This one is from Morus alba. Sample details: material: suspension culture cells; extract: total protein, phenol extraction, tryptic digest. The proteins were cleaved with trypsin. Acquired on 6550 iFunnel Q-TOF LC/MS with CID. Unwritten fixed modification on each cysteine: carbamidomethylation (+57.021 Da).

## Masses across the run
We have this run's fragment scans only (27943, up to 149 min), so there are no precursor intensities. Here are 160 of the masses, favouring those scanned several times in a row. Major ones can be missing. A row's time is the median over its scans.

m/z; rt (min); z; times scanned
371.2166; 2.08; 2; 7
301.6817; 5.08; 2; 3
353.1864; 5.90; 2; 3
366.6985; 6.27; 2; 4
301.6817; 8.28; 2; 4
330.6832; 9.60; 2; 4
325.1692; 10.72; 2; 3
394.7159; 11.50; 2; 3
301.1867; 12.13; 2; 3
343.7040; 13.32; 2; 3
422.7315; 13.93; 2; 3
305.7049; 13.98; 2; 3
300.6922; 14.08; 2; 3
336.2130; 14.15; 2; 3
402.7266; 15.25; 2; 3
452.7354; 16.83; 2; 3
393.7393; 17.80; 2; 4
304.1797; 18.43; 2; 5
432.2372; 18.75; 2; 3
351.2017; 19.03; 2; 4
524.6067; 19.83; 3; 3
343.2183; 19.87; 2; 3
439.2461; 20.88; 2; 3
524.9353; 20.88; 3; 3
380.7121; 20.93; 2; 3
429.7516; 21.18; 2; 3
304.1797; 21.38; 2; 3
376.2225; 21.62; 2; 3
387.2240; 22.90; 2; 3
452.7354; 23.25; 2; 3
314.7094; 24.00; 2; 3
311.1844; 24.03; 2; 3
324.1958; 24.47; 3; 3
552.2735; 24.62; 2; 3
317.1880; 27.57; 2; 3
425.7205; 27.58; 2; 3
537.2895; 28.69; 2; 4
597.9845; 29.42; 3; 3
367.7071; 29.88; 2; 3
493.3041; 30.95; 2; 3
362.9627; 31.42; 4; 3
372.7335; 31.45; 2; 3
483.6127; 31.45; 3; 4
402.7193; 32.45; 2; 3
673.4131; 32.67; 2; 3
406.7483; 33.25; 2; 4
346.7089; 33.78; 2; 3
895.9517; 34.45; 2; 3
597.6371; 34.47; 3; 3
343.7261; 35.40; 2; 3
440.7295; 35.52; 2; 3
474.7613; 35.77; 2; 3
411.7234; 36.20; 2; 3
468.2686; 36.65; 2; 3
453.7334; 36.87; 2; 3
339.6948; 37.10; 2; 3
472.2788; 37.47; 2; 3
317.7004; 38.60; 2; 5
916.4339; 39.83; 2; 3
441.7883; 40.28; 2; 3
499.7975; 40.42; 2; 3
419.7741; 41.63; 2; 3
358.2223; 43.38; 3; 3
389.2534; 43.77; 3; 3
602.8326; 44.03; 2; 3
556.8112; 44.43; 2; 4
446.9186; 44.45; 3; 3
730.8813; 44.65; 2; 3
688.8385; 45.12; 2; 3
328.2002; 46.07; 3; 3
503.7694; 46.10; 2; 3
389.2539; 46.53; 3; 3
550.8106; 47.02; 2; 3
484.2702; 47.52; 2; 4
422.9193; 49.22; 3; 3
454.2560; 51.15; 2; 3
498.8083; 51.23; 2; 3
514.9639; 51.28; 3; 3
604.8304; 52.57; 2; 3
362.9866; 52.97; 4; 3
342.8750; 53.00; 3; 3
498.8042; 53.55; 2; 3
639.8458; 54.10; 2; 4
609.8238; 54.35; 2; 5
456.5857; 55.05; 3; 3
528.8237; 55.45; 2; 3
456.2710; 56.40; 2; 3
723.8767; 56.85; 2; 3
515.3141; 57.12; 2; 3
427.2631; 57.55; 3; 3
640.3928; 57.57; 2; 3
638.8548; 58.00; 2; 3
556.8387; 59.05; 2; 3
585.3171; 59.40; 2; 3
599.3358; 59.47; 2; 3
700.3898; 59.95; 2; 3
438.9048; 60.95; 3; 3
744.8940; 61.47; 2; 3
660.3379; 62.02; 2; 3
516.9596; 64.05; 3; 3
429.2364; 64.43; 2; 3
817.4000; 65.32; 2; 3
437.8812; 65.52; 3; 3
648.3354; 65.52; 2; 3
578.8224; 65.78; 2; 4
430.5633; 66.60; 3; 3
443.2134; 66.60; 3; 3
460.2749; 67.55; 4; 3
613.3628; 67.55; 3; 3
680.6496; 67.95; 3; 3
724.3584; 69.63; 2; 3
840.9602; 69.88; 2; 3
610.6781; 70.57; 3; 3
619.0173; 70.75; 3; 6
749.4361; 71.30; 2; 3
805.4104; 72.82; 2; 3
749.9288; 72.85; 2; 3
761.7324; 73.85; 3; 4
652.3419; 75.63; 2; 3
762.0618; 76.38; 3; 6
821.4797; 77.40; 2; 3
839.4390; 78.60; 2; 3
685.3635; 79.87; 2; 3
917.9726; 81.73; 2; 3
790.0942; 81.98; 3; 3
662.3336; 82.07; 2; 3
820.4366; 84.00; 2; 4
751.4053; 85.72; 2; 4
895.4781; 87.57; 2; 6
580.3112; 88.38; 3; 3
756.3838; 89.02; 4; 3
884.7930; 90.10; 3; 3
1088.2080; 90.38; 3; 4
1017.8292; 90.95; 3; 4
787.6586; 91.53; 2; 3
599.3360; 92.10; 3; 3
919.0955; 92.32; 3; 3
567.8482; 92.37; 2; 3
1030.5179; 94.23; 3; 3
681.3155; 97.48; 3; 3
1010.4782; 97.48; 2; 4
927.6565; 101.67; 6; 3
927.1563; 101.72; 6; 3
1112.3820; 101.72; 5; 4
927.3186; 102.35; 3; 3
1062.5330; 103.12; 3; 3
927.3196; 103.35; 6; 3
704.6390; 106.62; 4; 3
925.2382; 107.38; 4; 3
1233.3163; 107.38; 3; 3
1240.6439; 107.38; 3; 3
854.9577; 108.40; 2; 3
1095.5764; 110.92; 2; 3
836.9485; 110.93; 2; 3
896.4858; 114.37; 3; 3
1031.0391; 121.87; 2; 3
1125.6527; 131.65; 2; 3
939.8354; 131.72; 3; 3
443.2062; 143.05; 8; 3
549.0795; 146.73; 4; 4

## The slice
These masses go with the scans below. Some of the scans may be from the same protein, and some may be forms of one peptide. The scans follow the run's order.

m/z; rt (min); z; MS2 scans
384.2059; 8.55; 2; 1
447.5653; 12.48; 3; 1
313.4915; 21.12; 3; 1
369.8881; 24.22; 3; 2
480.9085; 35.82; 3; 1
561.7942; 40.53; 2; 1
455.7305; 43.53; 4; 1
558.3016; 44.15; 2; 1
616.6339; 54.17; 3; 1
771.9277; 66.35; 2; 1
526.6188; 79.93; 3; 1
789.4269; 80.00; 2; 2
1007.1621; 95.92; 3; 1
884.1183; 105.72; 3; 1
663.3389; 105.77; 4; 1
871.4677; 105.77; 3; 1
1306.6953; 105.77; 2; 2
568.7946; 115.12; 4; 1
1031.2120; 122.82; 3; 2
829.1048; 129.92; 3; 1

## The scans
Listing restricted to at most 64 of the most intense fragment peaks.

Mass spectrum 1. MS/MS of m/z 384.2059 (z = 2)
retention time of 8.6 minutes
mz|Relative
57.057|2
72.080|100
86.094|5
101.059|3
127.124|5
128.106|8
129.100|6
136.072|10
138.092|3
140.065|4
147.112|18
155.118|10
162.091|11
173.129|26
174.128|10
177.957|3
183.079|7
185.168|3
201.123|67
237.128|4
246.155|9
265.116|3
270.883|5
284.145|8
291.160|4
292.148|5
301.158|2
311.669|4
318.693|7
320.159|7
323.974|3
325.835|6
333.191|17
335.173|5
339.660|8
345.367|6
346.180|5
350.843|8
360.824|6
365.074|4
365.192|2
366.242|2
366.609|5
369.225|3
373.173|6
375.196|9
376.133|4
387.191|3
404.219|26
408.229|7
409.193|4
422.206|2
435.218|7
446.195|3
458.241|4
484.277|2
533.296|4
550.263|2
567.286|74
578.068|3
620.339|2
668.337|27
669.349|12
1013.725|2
Call: VTYASAR, confident
Protein: D-3-phosphoglycerate dehydrogenase (L484_027470, W9RY65, Morus notabilis)
Ion assignments: imm. V at 72.080, a2 at 173.129, b2 at 201.123, y2 at 246.155, internal TY at 265.116, y5^2 at 284.145, y3 at 333.191, b3-H2O at 346.180, precursor-H2O^2 at 375.196, y4-NH3 at 387.191, y4 at 404.219, b4 at 435.218, y5-NH3 at 550.263, y5 at 567.286, y6 at 668.337

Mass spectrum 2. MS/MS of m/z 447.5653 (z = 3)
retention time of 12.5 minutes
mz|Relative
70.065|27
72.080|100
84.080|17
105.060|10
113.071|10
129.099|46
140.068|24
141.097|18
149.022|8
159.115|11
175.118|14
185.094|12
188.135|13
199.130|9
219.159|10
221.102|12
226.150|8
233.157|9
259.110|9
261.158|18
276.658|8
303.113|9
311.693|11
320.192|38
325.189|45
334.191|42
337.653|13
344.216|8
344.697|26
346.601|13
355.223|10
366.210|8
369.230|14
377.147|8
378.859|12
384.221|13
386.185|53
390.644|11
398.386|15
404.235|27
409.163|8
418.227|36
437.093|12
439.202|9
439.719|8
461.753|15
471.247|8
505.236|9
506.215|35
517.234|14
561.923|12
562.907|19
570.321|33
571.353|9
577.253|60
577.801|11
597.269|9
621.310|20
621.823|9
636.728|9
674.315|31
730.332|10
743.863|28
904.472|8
Call: VSKPSAPPASEDR, confident
Protein: Acetyltransferase component of pyruvate dehydrogenase complex (L484_003223, W9QG40, Morus notabilis)
Ion assignments: imm. P at 70.065, imm. V at 72.080, imm. K-NH3 at 84.080, a2 at 159.115, y1 at 175.118, b6-H2O^2 at 276.658, b7-H2O^2 at 325.189, b7^2 at 334.191, y6^2 at 337.653, internal KPSA at 384.221, y7^2 at 386.185, b10^2 at 461.753, y10-NH3^2 at 505.236, y4 at 506.215, b6 at 570.321, y5 at 577.253, y11^2 at 577.801, y12^2 at 621.310, y6 at 674.315, b10-H2O at 904.472

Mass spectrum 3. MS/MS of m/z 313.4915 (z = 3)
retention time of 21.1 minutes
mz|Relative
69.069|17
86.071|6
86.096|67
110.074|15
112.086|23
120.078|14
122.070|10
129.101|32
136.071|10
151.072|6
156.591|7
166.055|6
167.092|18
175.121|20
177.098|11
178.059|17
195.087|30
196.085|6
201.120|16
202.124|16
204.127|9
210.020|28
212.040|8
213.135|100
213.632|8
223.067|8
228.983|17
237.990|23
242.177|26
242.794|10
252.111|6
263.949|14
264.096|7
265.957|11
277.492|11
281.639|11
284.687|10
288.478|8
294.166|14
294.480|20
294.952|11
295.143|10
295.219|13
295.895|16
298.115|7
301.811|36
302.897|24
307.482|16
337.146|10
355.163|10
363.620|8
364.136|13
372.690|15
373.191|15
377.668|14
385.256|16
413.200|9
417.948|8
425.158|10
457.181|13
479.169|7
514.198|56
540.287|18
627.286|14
Call: GHGFDLHR, confident
Protein: 2-C-methyl-D-erythritol 2,4-cyclodiphosphate synthase (A0A0M3SH19, Morus alba)
Ion assignments: imm. L/I at 86.096, imm. H at 110.074, imm. R-NH3 at 112.086, imm. F at 120.078, y2^2 at 156.591, a2 at 167.092, y1 at 175.121, b2 at 195.087, y3^2 at 213.135, b3 at 252.111, y2-H2O at 294.166, precursor-H2O^3 at 307.482, y6^2 at 372.690, internal HGFD at 457.181, b5 at 514.198, y4 at 540.287, b6 at 627.286

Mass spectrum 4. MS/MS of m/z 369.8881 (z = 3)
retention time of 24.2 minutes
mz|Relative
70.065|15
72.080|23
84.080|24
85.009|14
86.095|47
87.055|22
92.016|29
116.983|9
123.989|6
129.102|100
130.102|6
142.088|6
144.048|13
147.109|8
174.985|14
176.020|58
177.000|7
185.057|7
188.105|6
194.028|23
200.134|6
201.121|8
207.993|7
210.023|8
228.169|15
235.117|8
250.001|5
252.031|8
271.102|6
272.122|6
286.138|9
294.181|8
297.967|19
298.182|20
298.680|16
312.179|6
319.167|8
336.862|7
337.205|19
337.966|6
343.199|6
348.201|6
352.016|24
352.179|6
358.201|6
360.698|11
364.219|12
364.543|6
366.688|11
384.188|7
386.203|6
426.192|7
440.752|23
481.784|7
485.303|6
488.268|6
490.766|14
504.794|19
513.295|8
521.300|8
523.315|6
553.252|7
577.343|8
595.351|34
Call: VKDGIPHLTK, probable
Protein: D-3-phosphoglycerate dehydrogenase (L484_027470, W9RY65, Morus notabilis)
Ion assignments: imm. P at 70.065, imm. V at 72.080, imm. K-NH3 at 84.080, imm. L/I at 86.095, y1-H2O at 129.102, b2 at 228.169, internal DGI at 286.138, y5^2 at 298.182, b3 at 343.199, internal IPH at 348.201, precursor-NH3^3 at 364.219, y8^2 at 440.752, a5 at 485.303, y9^2 at 504.794, b5 at 513.295, y5-H2O at 577.343, y5 at 595.351

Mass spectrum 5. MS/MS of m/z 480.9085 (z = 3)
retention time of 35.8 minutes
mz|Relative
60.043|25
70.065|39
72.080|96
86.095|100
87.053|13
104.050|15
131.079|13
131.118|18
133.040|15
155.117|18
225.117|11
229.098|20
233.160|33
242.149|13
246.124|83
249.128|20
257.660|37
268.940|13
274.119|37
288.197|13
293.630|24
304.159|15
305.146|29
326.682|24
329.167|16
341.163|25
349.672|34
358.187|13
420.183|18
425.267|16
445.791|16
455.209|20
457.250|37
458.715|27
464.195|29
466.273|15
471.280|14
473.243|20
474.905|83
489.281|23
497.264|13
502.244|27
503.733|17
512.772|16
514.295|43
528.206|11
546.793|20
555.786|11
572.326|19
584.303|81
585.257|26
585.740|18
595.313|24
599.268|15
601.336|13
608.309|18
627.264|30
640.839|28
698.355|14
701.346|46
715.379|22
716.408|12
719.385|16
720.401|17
Call: no reliable match

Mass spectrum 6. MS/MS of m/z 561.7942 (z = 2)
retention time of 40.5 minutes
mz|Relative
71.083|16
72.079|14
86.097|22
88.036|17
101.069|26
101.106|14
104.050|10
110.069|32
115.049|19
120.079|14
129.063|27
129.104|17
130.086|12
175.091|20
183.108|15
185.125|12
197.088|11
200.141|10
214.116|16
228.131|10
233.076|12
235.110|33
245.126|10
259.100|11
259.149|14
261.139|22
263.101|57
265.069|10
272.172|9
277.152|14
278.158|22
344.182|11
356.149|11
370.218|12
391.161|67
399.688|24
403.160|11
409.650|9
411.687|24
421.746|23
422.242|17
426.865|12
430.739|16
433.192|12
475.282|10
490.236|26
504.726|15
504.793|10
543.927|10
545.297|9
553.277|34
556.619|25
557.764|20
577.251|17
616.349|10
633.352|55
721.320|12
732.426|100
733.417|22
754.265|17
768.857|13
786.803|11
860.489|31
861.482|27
Call: DFQVSAQSLK, confident
Protein: Chaperone protein (L484_020994, W9R4N2, Morus notabilis)
Ion assignments: imm. V at 72.079, imm. L/I at 86.097, imm. K at 101.106, imm. F at 120.079, y1-NH3 at 130.086, a2 at 235.110, b2 at 263.101, b3 at 391.161, y8-H2O^2 at 421.746, y8^2 at 430.739, y4 at 475.282, b4 at 490.236, precursor-NH3^2 at 553.277, b5 at 577.251, y6 at 633.352, y7 at 732.426, y8 at 860.489

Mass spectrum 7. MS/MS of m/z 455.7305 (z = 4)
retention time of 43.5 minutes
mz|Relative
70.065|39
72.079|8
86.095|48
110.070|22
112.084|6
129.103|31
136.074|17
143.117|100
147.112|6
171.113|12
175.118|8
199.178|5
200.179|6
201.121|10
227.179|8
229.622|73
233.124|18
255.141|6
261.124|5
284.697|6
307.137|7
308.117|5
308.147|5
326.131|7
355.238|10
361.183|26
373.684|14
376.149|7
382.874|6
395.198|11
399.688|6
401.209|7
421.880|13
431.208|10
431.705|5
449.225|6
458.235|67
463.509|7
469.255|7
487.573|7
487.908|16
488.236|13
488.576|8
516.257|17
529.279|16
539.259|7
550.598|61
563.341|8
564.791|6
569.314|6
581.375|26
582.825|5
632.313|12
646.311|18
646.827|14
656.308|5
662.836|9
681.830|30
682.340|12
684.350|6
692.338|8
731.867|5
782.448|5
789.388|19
Call: GLGMHVIAHDPYAPADR, probable; or GLGMHIVAHDPYAPADR, unlikely
Protein: D-3-phosphoglycerate dehydrogenase (L484_027470, W9RY65, Morus notabilis)
Ion assignments, assuming the first: imm. P at 70.065, imm. V at 72.079, imm. L/I at 86.095, imm. H at 110.070, imm. Y at 136.074, a2 at 143.117, b2 at 171.113, y1 at 175.118, y4^2 at 229.622, internal PY at 261.124, y3 at 361.183, internal DPY at 376.149, y7^2 at 395.198, b12^3 at 431.208, y4 at 458.235, y13^3 at 487.908, b10^2 at 516.257, y5 at 529.279, y15^3 at 550.598, b11^2 at 564.791, b12^2 at 646.311, y12^2 at 662.836, b13^2 at 681.830, y6 at 692.338, y7 at 789.388

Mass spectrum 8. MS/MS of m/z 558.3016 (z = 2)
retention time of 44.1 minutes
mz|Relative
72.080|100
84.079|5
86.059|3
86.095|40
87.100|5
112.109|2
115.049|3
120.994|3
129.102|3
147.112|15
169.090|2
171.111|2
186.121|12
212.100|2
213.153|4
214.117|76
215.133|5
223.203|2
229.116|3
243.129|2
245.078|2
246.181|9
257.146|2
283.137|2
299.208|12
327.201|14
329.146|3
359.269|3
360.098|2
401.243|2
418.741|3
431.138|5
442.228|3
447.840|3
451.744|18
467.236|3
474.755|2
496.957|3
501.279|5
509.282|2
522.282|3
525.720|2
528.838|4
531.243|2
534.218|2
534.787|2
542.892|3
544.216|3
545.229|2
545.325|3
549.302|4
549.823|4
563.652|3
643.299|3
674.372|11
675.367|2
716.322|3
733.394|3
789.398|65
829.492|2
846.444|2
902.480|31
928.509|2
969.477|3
Call: GGVIDEDALVK, confident
Protein: D-3-phosphoglycerate dehydrogenase (L484_027470, W9RY65, Morus notabilis)
Ion assignments: imm. V at 72.080, imm. K-NH3 at 84.079, imm. L/I at 86.095, b2 at 115.049, y1-H2O at 129.102, y1 at 147.112, a3 at 186.121, b3 at 214.117, internal ID at 229.116, internal DE at 245.078, y2 at 246.181, a4 at 299.208, b4 at 327.201, y3 at 359.269, internal DEDA at 431.138, b5 at 442.228, y8^2 at 451.744, y9^2 at 501.279, y5 at 545.325, precursor-H2O^2 at 549.302, y6 at 674.372, y7 at 789.398, y8 at 902.480, b10 at 969.477

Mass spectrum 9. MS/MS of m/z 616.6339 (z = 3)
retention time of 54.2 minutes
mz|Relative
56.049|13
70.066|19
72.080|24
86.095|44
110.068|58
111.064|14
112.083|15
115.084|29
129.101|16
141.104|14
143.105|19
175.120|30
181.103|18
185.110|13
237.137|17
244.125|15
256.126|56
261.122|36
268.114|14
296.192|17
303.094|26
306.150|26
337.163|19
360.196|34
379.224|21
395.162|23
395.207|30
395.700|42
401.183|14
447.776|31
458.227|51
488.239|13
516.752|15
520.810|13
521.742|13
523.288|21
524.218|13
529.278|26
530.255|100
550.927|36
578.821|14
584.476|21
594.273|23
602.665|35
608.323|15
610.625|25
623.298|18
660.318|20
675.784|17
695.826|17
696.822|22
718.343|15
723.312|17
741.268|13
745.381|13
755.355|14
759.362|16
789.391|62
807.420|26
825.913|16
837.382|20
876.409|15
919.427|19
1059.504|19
Call: [+27.9949]-GLGMHVIAHDPYAPADR, unlikely
Protein: D-3-phosphoglycerate dehydrogenase (L484_027470, W9RY65, Morus notabilis), if the peptide is right
Ion assignments: imm. P at 70.066, imm. V at 72.080, imm. L/I at 86.095, imm. H at 110.068, y1 at 175.120, internal HV at 237.137, b3 at 256.126, internal PY at 261.122, b8-H2O^2 at 395.207, y4 at 458.227, y5 at 529.278, b10^2 at 530.255, precursor-H2O^3 at 610.625, b6 at 623.298, b12^2 at 660.318, b13^2 at 695.826, y7 at 789.391, b8 at 807.420, b16^2 at 837.382, b10 at 1059.504

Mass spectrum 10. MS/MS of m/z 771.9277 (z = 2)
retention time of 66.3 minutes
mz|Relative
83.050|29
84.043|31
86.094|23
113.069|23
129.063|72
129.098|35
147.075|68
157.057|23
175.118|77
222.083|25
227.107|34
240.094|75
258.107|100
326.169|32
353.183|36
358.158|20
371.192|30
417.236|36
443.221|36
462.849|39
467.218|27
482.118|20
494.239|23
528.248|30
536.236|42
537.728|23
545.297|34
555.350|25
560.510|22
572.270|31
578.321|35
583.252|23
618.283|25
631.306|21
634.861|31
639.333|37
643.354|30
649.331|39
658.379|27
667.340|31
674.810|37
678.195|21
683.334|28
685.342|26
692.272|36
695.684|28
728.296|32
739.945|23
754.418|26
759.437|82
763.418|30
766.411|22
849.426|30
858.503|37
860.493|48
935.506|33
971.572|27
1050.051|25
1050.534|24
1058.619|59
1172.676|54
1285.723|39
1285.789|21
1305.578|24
Call: EQINSIVTLQLER, confident
Protein: Chaperone protein (L484_020994, W9R4N2, Morus notabilis)
Ion assignments: imm. L/I at 86.094, y1 at 175.118, b2-H2O at 240.094, b2 at 258.107, b3-H2O at 353.183, b3 at 371.192, internal QINS at 443.221, b4-H2O at 467.218, y4 at 545.297, b5 at 572.270, y10-NH3^2 at 578.321, y11-NH3^2 at 634.861, y5 at 658.379, b6-H2O at 667.340, b6 at 685.342, y6 at 759.437, precursor-NH3^2 at 763.418, b7-H2O at 766.411, y7 at 858.503, y8 at 971.572, y9 at 1058.619, y10 at 1172.676, y11 at 1285.723

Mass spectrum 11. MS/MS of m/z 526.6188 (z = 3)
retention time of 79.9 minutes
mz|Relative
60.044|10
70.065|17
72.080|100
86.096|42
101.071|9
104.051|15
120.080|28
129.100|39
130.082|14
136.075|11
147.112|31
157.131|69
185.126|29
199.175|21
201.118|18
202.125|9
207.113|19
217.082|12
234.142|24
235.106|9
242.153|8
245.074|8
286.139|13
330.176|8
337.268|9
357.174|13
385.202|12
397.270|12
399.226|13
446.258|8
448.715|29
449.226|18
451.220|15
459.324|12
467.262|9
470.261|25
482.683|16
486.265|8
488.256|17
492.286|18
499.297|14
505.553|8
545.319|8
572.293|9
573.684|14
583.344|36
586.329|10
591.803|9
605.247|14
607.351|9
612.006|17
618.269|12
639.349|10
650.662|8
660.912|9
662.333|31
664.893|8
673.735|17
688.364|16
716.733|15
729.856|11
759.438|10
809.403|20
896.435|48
Call: AIGVELVSFDEALSK, confident
Protein: D-3-phosphoglycerate dehydrogenase (L484_027470, W9RY65, Morus notabilis)
Ion assignments: imm. S at 60.044, imm. V at 72.080, imm. L/I at 86.096, imm. F at 120.080, y1 at 147.112, a2 at 157.131, b2 at 185.126, internal SF-CO at 207.113, internal DE-CO at 217.082, y2 at 234.142, internal SF at 235.106, b3 at 242.153, internal DE at 245.074, internal GVE at 286.139, internal IGVE at 399.226, y8^2 at 448.715, b5 at 470.261, b6 at 583.344, y6 at 662.333, y13-H2O^2 at 688.364, y7 at 809.403, y8 at 896.435

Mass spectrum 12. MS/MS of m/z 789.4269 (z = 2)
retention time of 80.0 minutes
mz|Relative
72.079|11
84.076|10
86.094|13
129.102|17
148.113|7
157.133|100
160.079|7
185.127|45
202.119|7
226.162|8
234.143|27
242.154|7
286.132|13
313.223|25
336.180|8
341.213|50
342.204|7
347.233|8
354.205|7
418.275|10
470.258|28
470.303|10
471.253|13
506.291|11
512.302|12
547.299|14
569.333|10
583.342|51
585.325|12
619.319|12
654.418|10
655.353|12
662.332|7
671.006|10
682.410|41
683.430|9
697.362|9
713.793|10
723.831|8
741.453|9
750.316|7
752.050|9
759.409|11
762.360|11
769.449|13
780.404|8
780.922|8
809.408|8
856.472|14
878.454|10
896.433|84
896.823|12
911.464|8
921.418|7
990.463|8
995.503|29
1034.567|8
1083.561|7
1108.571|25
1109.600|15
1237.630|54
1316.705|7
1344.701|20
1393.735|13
The same neutral mass as scan 11, at another charge and at about the same time. Recurring here: scan 11's b2, b3, b5, b6, y2, y6, y7 and y8.
Call: AIGVELVSFDEALSK, confident
Protein: D-3-phosphoglycerate dehydrogenase (L484_027470, W9RY65, Morus notabilis)
Ion assignments: imm. V at 72.079, imm. L/I at 86.094, y1-H2O at 129.102, a2 at 157.133, b2 at 185.127, y2 at 234.143, b3 at 242.154, a4 at 313.223, b4 at 341.213, internal VEL at 342.204, y3 at 347.233, b5 at 470.258, y5 at 547.299, b6 at 583.342, y11^2 at 619.319, a7 at 654.418, y6 at 662.332, b7 at 682.410, y13^2 at 697.362, a8 at 741.453, b8 at 769.449, precursor-NH3^2 at 780.922, y7 at 809.408, y8 at 896.433, y9 at 995.503, y10 at 1108.571, y11 at 1237.630, a13 at 1316.705, b13 at 1344.701, y13 at 1393.735

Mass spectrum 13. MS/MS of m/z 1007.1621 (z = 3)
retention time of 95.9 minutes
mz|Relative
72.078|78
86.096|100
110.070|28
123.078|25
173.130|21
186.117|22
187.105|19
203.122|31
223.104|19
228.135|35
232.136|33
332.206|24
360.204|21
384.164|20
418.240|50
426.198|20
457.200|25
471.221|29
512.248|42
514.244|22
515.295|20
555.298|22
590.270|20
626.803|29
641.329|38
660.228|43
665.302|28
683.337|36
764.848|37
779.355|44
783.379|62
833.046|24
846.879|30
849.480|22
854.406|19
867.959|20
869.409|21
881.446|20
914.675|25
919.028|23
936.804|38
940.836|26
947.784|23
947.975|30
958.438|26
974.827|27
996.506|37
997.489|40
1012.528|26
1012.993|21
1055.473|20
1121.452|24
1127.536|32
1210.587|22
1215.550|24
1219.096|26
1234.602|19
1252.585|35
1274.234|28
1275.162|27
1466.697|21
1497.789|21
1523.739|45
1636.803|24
Call: QVDQPGMIGTVGSILGQENVNVSFMSVGR, probable
Protein: D-3-phosphoglycerate dehydrogenase (L484_027470, W9RY65, Morus notabilis)
Ion assignments: imm. V at 72.078, imm. L/I at 86.096, b2 at 228.135, y2 at 232.136, y4 at 418.240, internal ENVN at 457.200, b4 at 471.221, y7 at 783.379, b8 at 869.409, y9 at 996.506, b13-H2O at 1252.585, y25^2 at 1275.162, y13 at 1466.697, y14 at 1523.739, y15 at 1636.803

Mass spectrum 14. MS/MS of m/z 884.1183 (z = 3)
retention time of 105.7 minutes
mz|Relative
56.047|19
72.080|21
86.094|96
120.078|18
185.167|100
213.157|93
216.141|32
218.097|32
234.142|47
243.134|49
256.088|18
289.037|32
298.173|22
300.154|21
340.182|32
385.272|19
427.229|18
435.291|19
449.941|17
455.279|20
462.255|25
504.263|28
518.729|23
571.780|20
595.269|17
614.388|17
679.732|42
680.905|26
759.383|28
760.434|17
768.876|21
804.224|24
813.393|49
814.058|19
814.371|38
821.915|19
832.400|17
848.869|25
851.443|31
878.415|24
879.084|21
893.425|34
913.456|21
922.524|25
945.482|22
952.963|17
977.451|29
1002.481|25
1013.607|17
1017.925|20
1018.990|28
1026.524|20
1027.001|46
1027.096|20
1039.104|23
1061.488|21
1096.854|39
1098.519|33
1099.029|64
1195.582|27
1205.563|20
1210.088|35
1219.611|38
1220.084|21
Call: no confident match

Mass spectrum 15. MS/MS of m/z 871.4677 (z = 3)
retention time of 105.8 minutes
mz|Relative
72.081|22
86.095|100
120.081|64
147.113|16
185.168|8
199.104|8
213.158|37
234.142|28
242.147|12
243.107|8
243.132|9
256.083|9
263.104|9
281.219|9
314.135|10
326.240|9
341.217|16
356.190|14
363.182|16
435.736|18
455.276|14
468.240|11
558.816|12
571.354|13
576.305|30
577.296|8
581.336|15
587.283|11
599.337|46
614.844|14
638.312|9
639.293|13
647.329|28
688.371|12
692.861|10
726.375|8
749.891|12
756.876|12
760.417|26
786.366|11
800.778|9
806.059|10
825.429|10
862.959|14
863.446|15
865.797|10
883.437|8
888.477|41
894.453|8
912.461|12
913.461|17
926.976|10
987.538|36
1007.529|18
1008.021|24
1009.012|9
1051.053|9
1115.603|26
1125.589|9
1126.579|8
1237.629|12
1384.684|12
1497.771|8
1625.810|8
Call: VILEGSPESPLDFIQVQIANVESK, confident
Protein: D-3-phosphoglycerate dehydrogenase (L484_027470, W9RY65, Morus notabilis)
Ion assignments: imm. V at 72.081, imm. L/I at 86.095, imm. F at 120.081, y1 at 147.113, a2 at 185.168, b2 at 213.158, y2 at 234.142, internal IQ at 242.147, internal LE at 243.132, internal SPE at 314.135, b3 at 326.240, internal IQV at 341.217, internal QVQ at 356.190, y3 at 363.182, y8-H2O^2 at 435.736, b4 at 455.276, y5 at 576.305, b6-H2O at 581.336, b6 at 599.337, y11^2 at 614.844, internal PESPLD at 639.293, y6 at 647.329, y12^2 at 688.371, y7 at 760.417, b8 at 825.429, precursor-NH3^3 at 865.797, y8 at 888.477, b9-H2O at 894.453, b9 at 912.461, y9 at 987.538, y18^2 at 1007.529, y19^2 at 1051.053, y10 at 1115.603, b12 at 1237.629, b13 at 1384.684, b14 at 1497.771, b15 at 1625.810

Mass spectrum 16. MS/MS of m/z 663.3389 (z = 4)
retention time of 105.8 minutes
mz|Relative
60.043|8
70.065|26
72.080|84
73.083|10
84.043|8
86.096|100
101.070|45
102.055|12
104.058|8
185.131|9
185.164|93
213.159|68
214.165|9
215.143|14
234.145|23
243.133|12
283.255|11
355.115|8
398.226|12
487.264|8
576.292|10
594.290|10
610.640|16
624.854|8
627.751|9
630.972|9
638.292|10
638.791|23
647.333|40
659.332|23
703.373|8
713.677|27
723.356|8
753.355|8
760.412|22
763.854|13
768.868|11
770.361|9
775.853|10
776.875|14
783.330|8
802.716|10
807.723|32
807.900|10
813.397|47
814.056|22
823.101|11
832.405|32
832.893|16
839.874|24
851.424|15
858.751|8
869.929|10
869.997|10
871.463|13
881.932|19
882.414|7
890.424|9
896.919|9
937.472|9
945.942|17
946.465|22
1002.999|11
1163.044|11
Call: VILEGSPESPLDFIQVQIANVESK, carrying a calcium ion in place of two protons (+37.947 Da) at an undetermined site, possible
Protein: D-3-phosphoglycerate dehydrogenase (L484_027470, W9RY65, Morus notabilis), if the peptide is right
Ion assignments: imm. P at 70.065, imm. V at 72.080, imm. V isotope at 73.083, imm. E-H2O at 84.043, imm. L/I at 86.096, imm. Q at 101.070, imm. E at 102.055, a2 at 185.164, b2 at 213.159, b2 isotope at 214.165, y2 at 234.145, internal LE at 243.133, y5 at 576.292, y6 at 647.333, y7 at 760.412, y15^2 at 869.929, y8-NH3 at 871.463, y21^2 at 1163.044

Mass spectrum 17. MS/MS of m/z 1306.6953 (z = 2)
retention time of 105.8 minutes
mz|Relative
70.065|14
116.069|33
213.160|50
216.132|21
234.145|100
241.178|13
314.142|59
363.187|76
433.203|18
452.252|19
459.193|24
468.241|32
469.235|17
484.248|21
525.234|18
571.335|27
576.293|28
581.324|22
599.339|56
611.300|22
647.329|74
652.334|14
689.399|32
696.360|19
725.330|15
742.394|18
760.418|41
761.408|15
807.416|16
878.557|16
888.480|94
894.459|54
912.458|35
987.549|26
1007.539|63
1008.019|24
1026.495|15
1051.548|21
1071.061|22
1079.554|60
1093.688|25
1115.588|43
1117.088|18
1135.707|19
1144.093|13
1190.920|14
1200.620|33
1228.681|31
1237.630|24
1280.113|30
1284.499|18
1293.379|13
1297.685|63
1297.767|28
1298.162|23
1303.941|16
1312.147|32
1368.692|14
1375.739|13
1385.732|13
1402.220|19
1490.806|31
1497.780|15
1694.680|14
Same neutral mass as scan 15, at another charge and at about the same time. The peaks in common include that scan's y3, y5, y6, y7, y8, y9, y10 and y18^2.
Call: VILEGSPESPLDFIQVQIANVESK, confident
Protein: D-3-phosphoglycerate dehydrogenase (L484_027470, W9RY65, Morus notabilis)
Ion assignments: imm. P at 70.065, b2 at 213.160, y2-H2O at 216.132, y2 at 234.145, y3 at 363.187, y5 at 576.293, b6-H2O at 581.324, b6 at 599.339, y6 at 647.329, y7 at 760.418, b8-H2O at 807.416, y8 at 888.480, b9-H2O at 894.459, b9 at 912.458, y9 at 987.549, y18^2 at 1007.539, y20-NH3^2 at 1071.061, y20^2 at 1079.554, y10 at 1115.588, y21^2 at 1144.093, y22^2 at 1200.620, y11 at 1228.681, b12 at 1237.630, precursor-H2O^2 at 1297.685, precursor-NH3^2 at 1298.162, y12 at 1375.739, y13 at 1490.806, b14 at 1497.780

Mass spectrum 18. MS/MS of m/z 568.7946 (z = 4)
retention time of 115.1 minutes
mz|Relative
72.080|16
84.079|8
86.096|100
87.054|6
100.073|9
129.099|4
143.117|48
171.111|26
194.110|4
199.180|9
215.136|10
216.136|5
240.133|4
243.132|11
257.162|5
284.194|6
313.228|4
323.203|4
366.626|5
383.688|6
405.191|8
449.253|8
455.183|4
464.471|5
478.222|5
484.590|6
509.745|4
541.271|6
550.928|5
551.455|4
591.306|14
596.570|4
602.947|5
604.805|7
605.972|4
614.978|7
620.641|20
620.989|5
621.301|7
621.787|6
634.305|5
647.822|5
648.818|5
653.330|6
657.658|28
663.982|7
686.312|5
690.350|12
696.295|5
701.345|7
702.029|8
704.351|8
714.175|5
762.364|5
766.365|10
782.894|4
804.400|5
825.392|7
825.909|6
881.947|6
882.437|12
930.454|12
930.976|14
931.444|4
Call: no confident match

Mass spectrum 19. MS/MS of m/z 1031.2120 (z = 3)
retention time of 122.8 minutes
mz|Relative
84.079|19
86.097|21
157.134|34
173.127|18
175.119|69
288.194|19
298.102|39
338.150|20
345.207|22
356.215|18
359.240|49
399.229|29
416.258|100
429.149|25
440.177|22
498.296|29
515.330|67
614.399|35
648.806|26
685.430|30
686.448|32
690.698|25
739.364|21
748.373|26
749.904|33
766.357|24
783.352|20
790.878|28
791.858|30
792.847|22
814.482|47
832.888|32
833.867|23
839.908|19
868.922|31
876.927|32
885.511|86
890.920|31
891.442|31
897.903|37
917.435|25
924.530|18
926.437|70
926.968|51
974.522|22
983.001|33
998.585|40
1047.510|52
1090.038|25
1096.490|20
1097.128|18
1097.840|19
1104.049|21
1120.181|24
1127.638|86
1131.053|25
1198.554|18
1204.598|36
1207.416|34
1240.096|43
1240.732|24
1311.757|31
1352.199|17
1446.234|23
Call: VTATPHLGASTMEAQEGVAIEIAEAVVGALR, confident
Protein: D-3-phosphoglycerate dehydrogenase (L484_027470, W9RY65, Morus notabilis)
Ion assignments: imm. L/I at 86.097, a2 at 173.127, y1 at 175.119, internal IEI at 356.215, y3 at 359.240, y4-NH3 at 399.229, y4 at 416.258, y5-NH3 at 498.296, y5 at 515.330, y6 at 614.399, b13^2 at 648.806, y7 at 685.430, b15-H2O^2 at 739.364, b15^2 at 748.373, y8 at 814.482, b17-NH3^2 at 832.888, y9 at 885.511, b18^2 at 890.920, b19-H2O^2 at 917.435, b19^2 at 926.437, b20^2 at 983.001, y10 at 998.585, b21^2 at 1047.510, b22^2 at 1104.049, y11 at 1127.638, b23-NH3^2 at 1131.053, y12 at 1240.732, y13 at 1311.757, y29^2 at 1446.234

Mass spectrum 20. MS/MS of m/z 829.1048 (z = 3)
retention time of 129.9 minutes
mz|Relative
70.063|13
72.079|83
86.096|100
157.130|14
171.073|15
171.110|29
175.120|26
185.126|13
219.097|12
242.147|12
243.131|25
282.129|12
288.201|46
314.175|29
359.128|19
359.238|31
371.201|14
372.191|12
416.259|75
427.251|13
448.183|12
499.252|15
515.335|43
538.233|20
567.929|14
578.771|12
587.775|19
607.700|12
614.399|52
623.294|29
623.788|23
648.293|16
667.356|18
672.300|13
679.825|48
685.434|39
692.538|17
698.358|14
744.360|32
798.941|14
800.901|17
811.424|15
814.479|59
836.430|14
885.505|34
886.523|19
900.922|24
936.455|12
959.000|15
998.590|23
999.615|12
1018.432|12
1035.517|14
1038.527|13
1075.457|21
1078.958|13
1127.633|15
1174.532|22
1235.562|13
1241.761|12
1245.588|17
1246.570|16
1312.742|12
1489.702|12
Compared with scan 19, the neutral mass is about 606.32 Da lighter. The peaks in common include that scan's y4, y5, y6, y7, y8, y9, y10 and y11.
Call: LGASTMEAQEGVAIEIAEAVVGALR, confident
Protein: D-3-phosphoglycerate dehydrogenase (L484_027470, W9RY65, Morus notabilis)
Ion assignments: imm. V at 72.079, imm. L/I at 86.096, internal AI-CO at 157.130, b2 at 171.110, y1 at 175.120, internal AI at 185.126, b3 at 242.147, internal IE at 243.131, y2 at 288.201, y3 at 359.238, y4 at 416.259, internal AIEI at 427.251, y5 at 515.335, y6 at 614.399, b7-H2O at 672.300, y7 at 685.434, y16^2 at 798.941, y8 at 814.479, y9 at 885.505, y10 at 998.590, b10 at 1018.432, b11 at 1075.457, y11 at 1127.633, b12 at 1174.532, b13 at 1245.588

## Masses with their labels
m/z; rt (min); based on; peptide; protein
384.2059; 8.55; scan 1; VTYASAR; D-3-phosphoglycerate dehydrogenase (W9RY65)
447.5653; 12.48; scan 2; VSKPSAPPASEDR; Acetyltransferase component of pyruvate dehydrogenase complex (W9QG40)
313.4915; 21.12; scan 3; GHGFDLHR; 2-C-methyl-D-erythritol 2,4-cyclodiphosphate synthase (A0A0M3SH19)
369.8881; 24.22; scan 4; VKDGIPHLTK; D-3-phosphoglycerate dehydrogenase (W9RY65)
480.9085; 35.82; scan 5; unknown; -
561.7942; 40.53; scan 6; DFQVSAQSLK; Chaperone protein (W9R4N2)
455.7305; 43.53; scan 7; GLGMHVIAHDPYAPADR; D-3-phosphoglycerate dehydrogenase (W9RY65)
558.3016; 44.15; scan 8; GGVIDEDALVK; D-3-phosphoglycerate dehydrogenase (W9RY65)
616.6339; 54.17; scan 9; [+27.9949]-GLGMHVIAHDPYAPADR (only a guess); D-3-phosphoglycerate dehydrogenase (W9RY65), if the peptide is right
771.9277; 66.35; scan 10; EQINSIVTLQLER; Chaperone protein (W9R4N2)
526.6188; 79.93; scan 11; AIGVELVSFDEALSK; D-3-phosphoglycerate dehydrogenase (W9RY65)
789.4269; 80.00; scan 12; AIGVELVSFDEALSK; D-3-phosphoglycerate dehydrogenase (W9RY65)
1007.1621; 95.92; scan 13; QVDQPGMIGTVGSILGQENVNVSFMSVGR; D-3-phosphoglycerate dehydrogenase (W9RY65)
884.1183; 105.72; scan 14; unknown; -
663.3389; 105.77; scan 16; VILEGSPESPLDFIQVQIANVESK + a calcium ion in place of two protons (+37.947 Da) (site open) (only a guess); D-3-phosphoglycerate dehydrogenase (W9RY65), if the peptide is right
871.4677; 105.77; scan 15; VILEGSPESPLDFIQVQIANVESK; D-3-phosphoglycerate dehydrogenase (W9RY65)
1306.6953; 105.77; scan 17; VILEGSPESPLDFIQVQIANVESK; D-3-phosphoglycerate dehydrogenase (W9RY65)
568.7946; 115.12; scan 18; unknown; -
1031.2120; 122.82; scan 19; VTATPHLGASTMEAQEGVAIEIAEAVVGALR; D-3-phosphoglycerate dehydrogenase (W9RY65)
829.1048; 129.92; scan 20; LGASTMEAQEGVAIEIAEAVVGALR; D-3-phosphoglycerate dehydrogenase (W9RY65)

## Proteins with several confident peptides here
- Scans 1, 4, 7, 8, 11, 12, 13, 15, 17, 19 and 20: 9 peptides of D-3-phosphoglycerate dehydrogenase (L484_027470, W9RY65, Morus notabilis). These scans cover residues 38-54, 57-71, 109-119, 151-181, 231-237, 285-308, 325-334 and 353-381 of its 420 residues. Scans 9 and 16 may belong here too.
- Scans 6 and 10: 2 peptides of Chaperone protein (L484_020994, W9R4N2, Morus notabilis). These scans cover residues 211-220 and 841-853 of its 959 residues.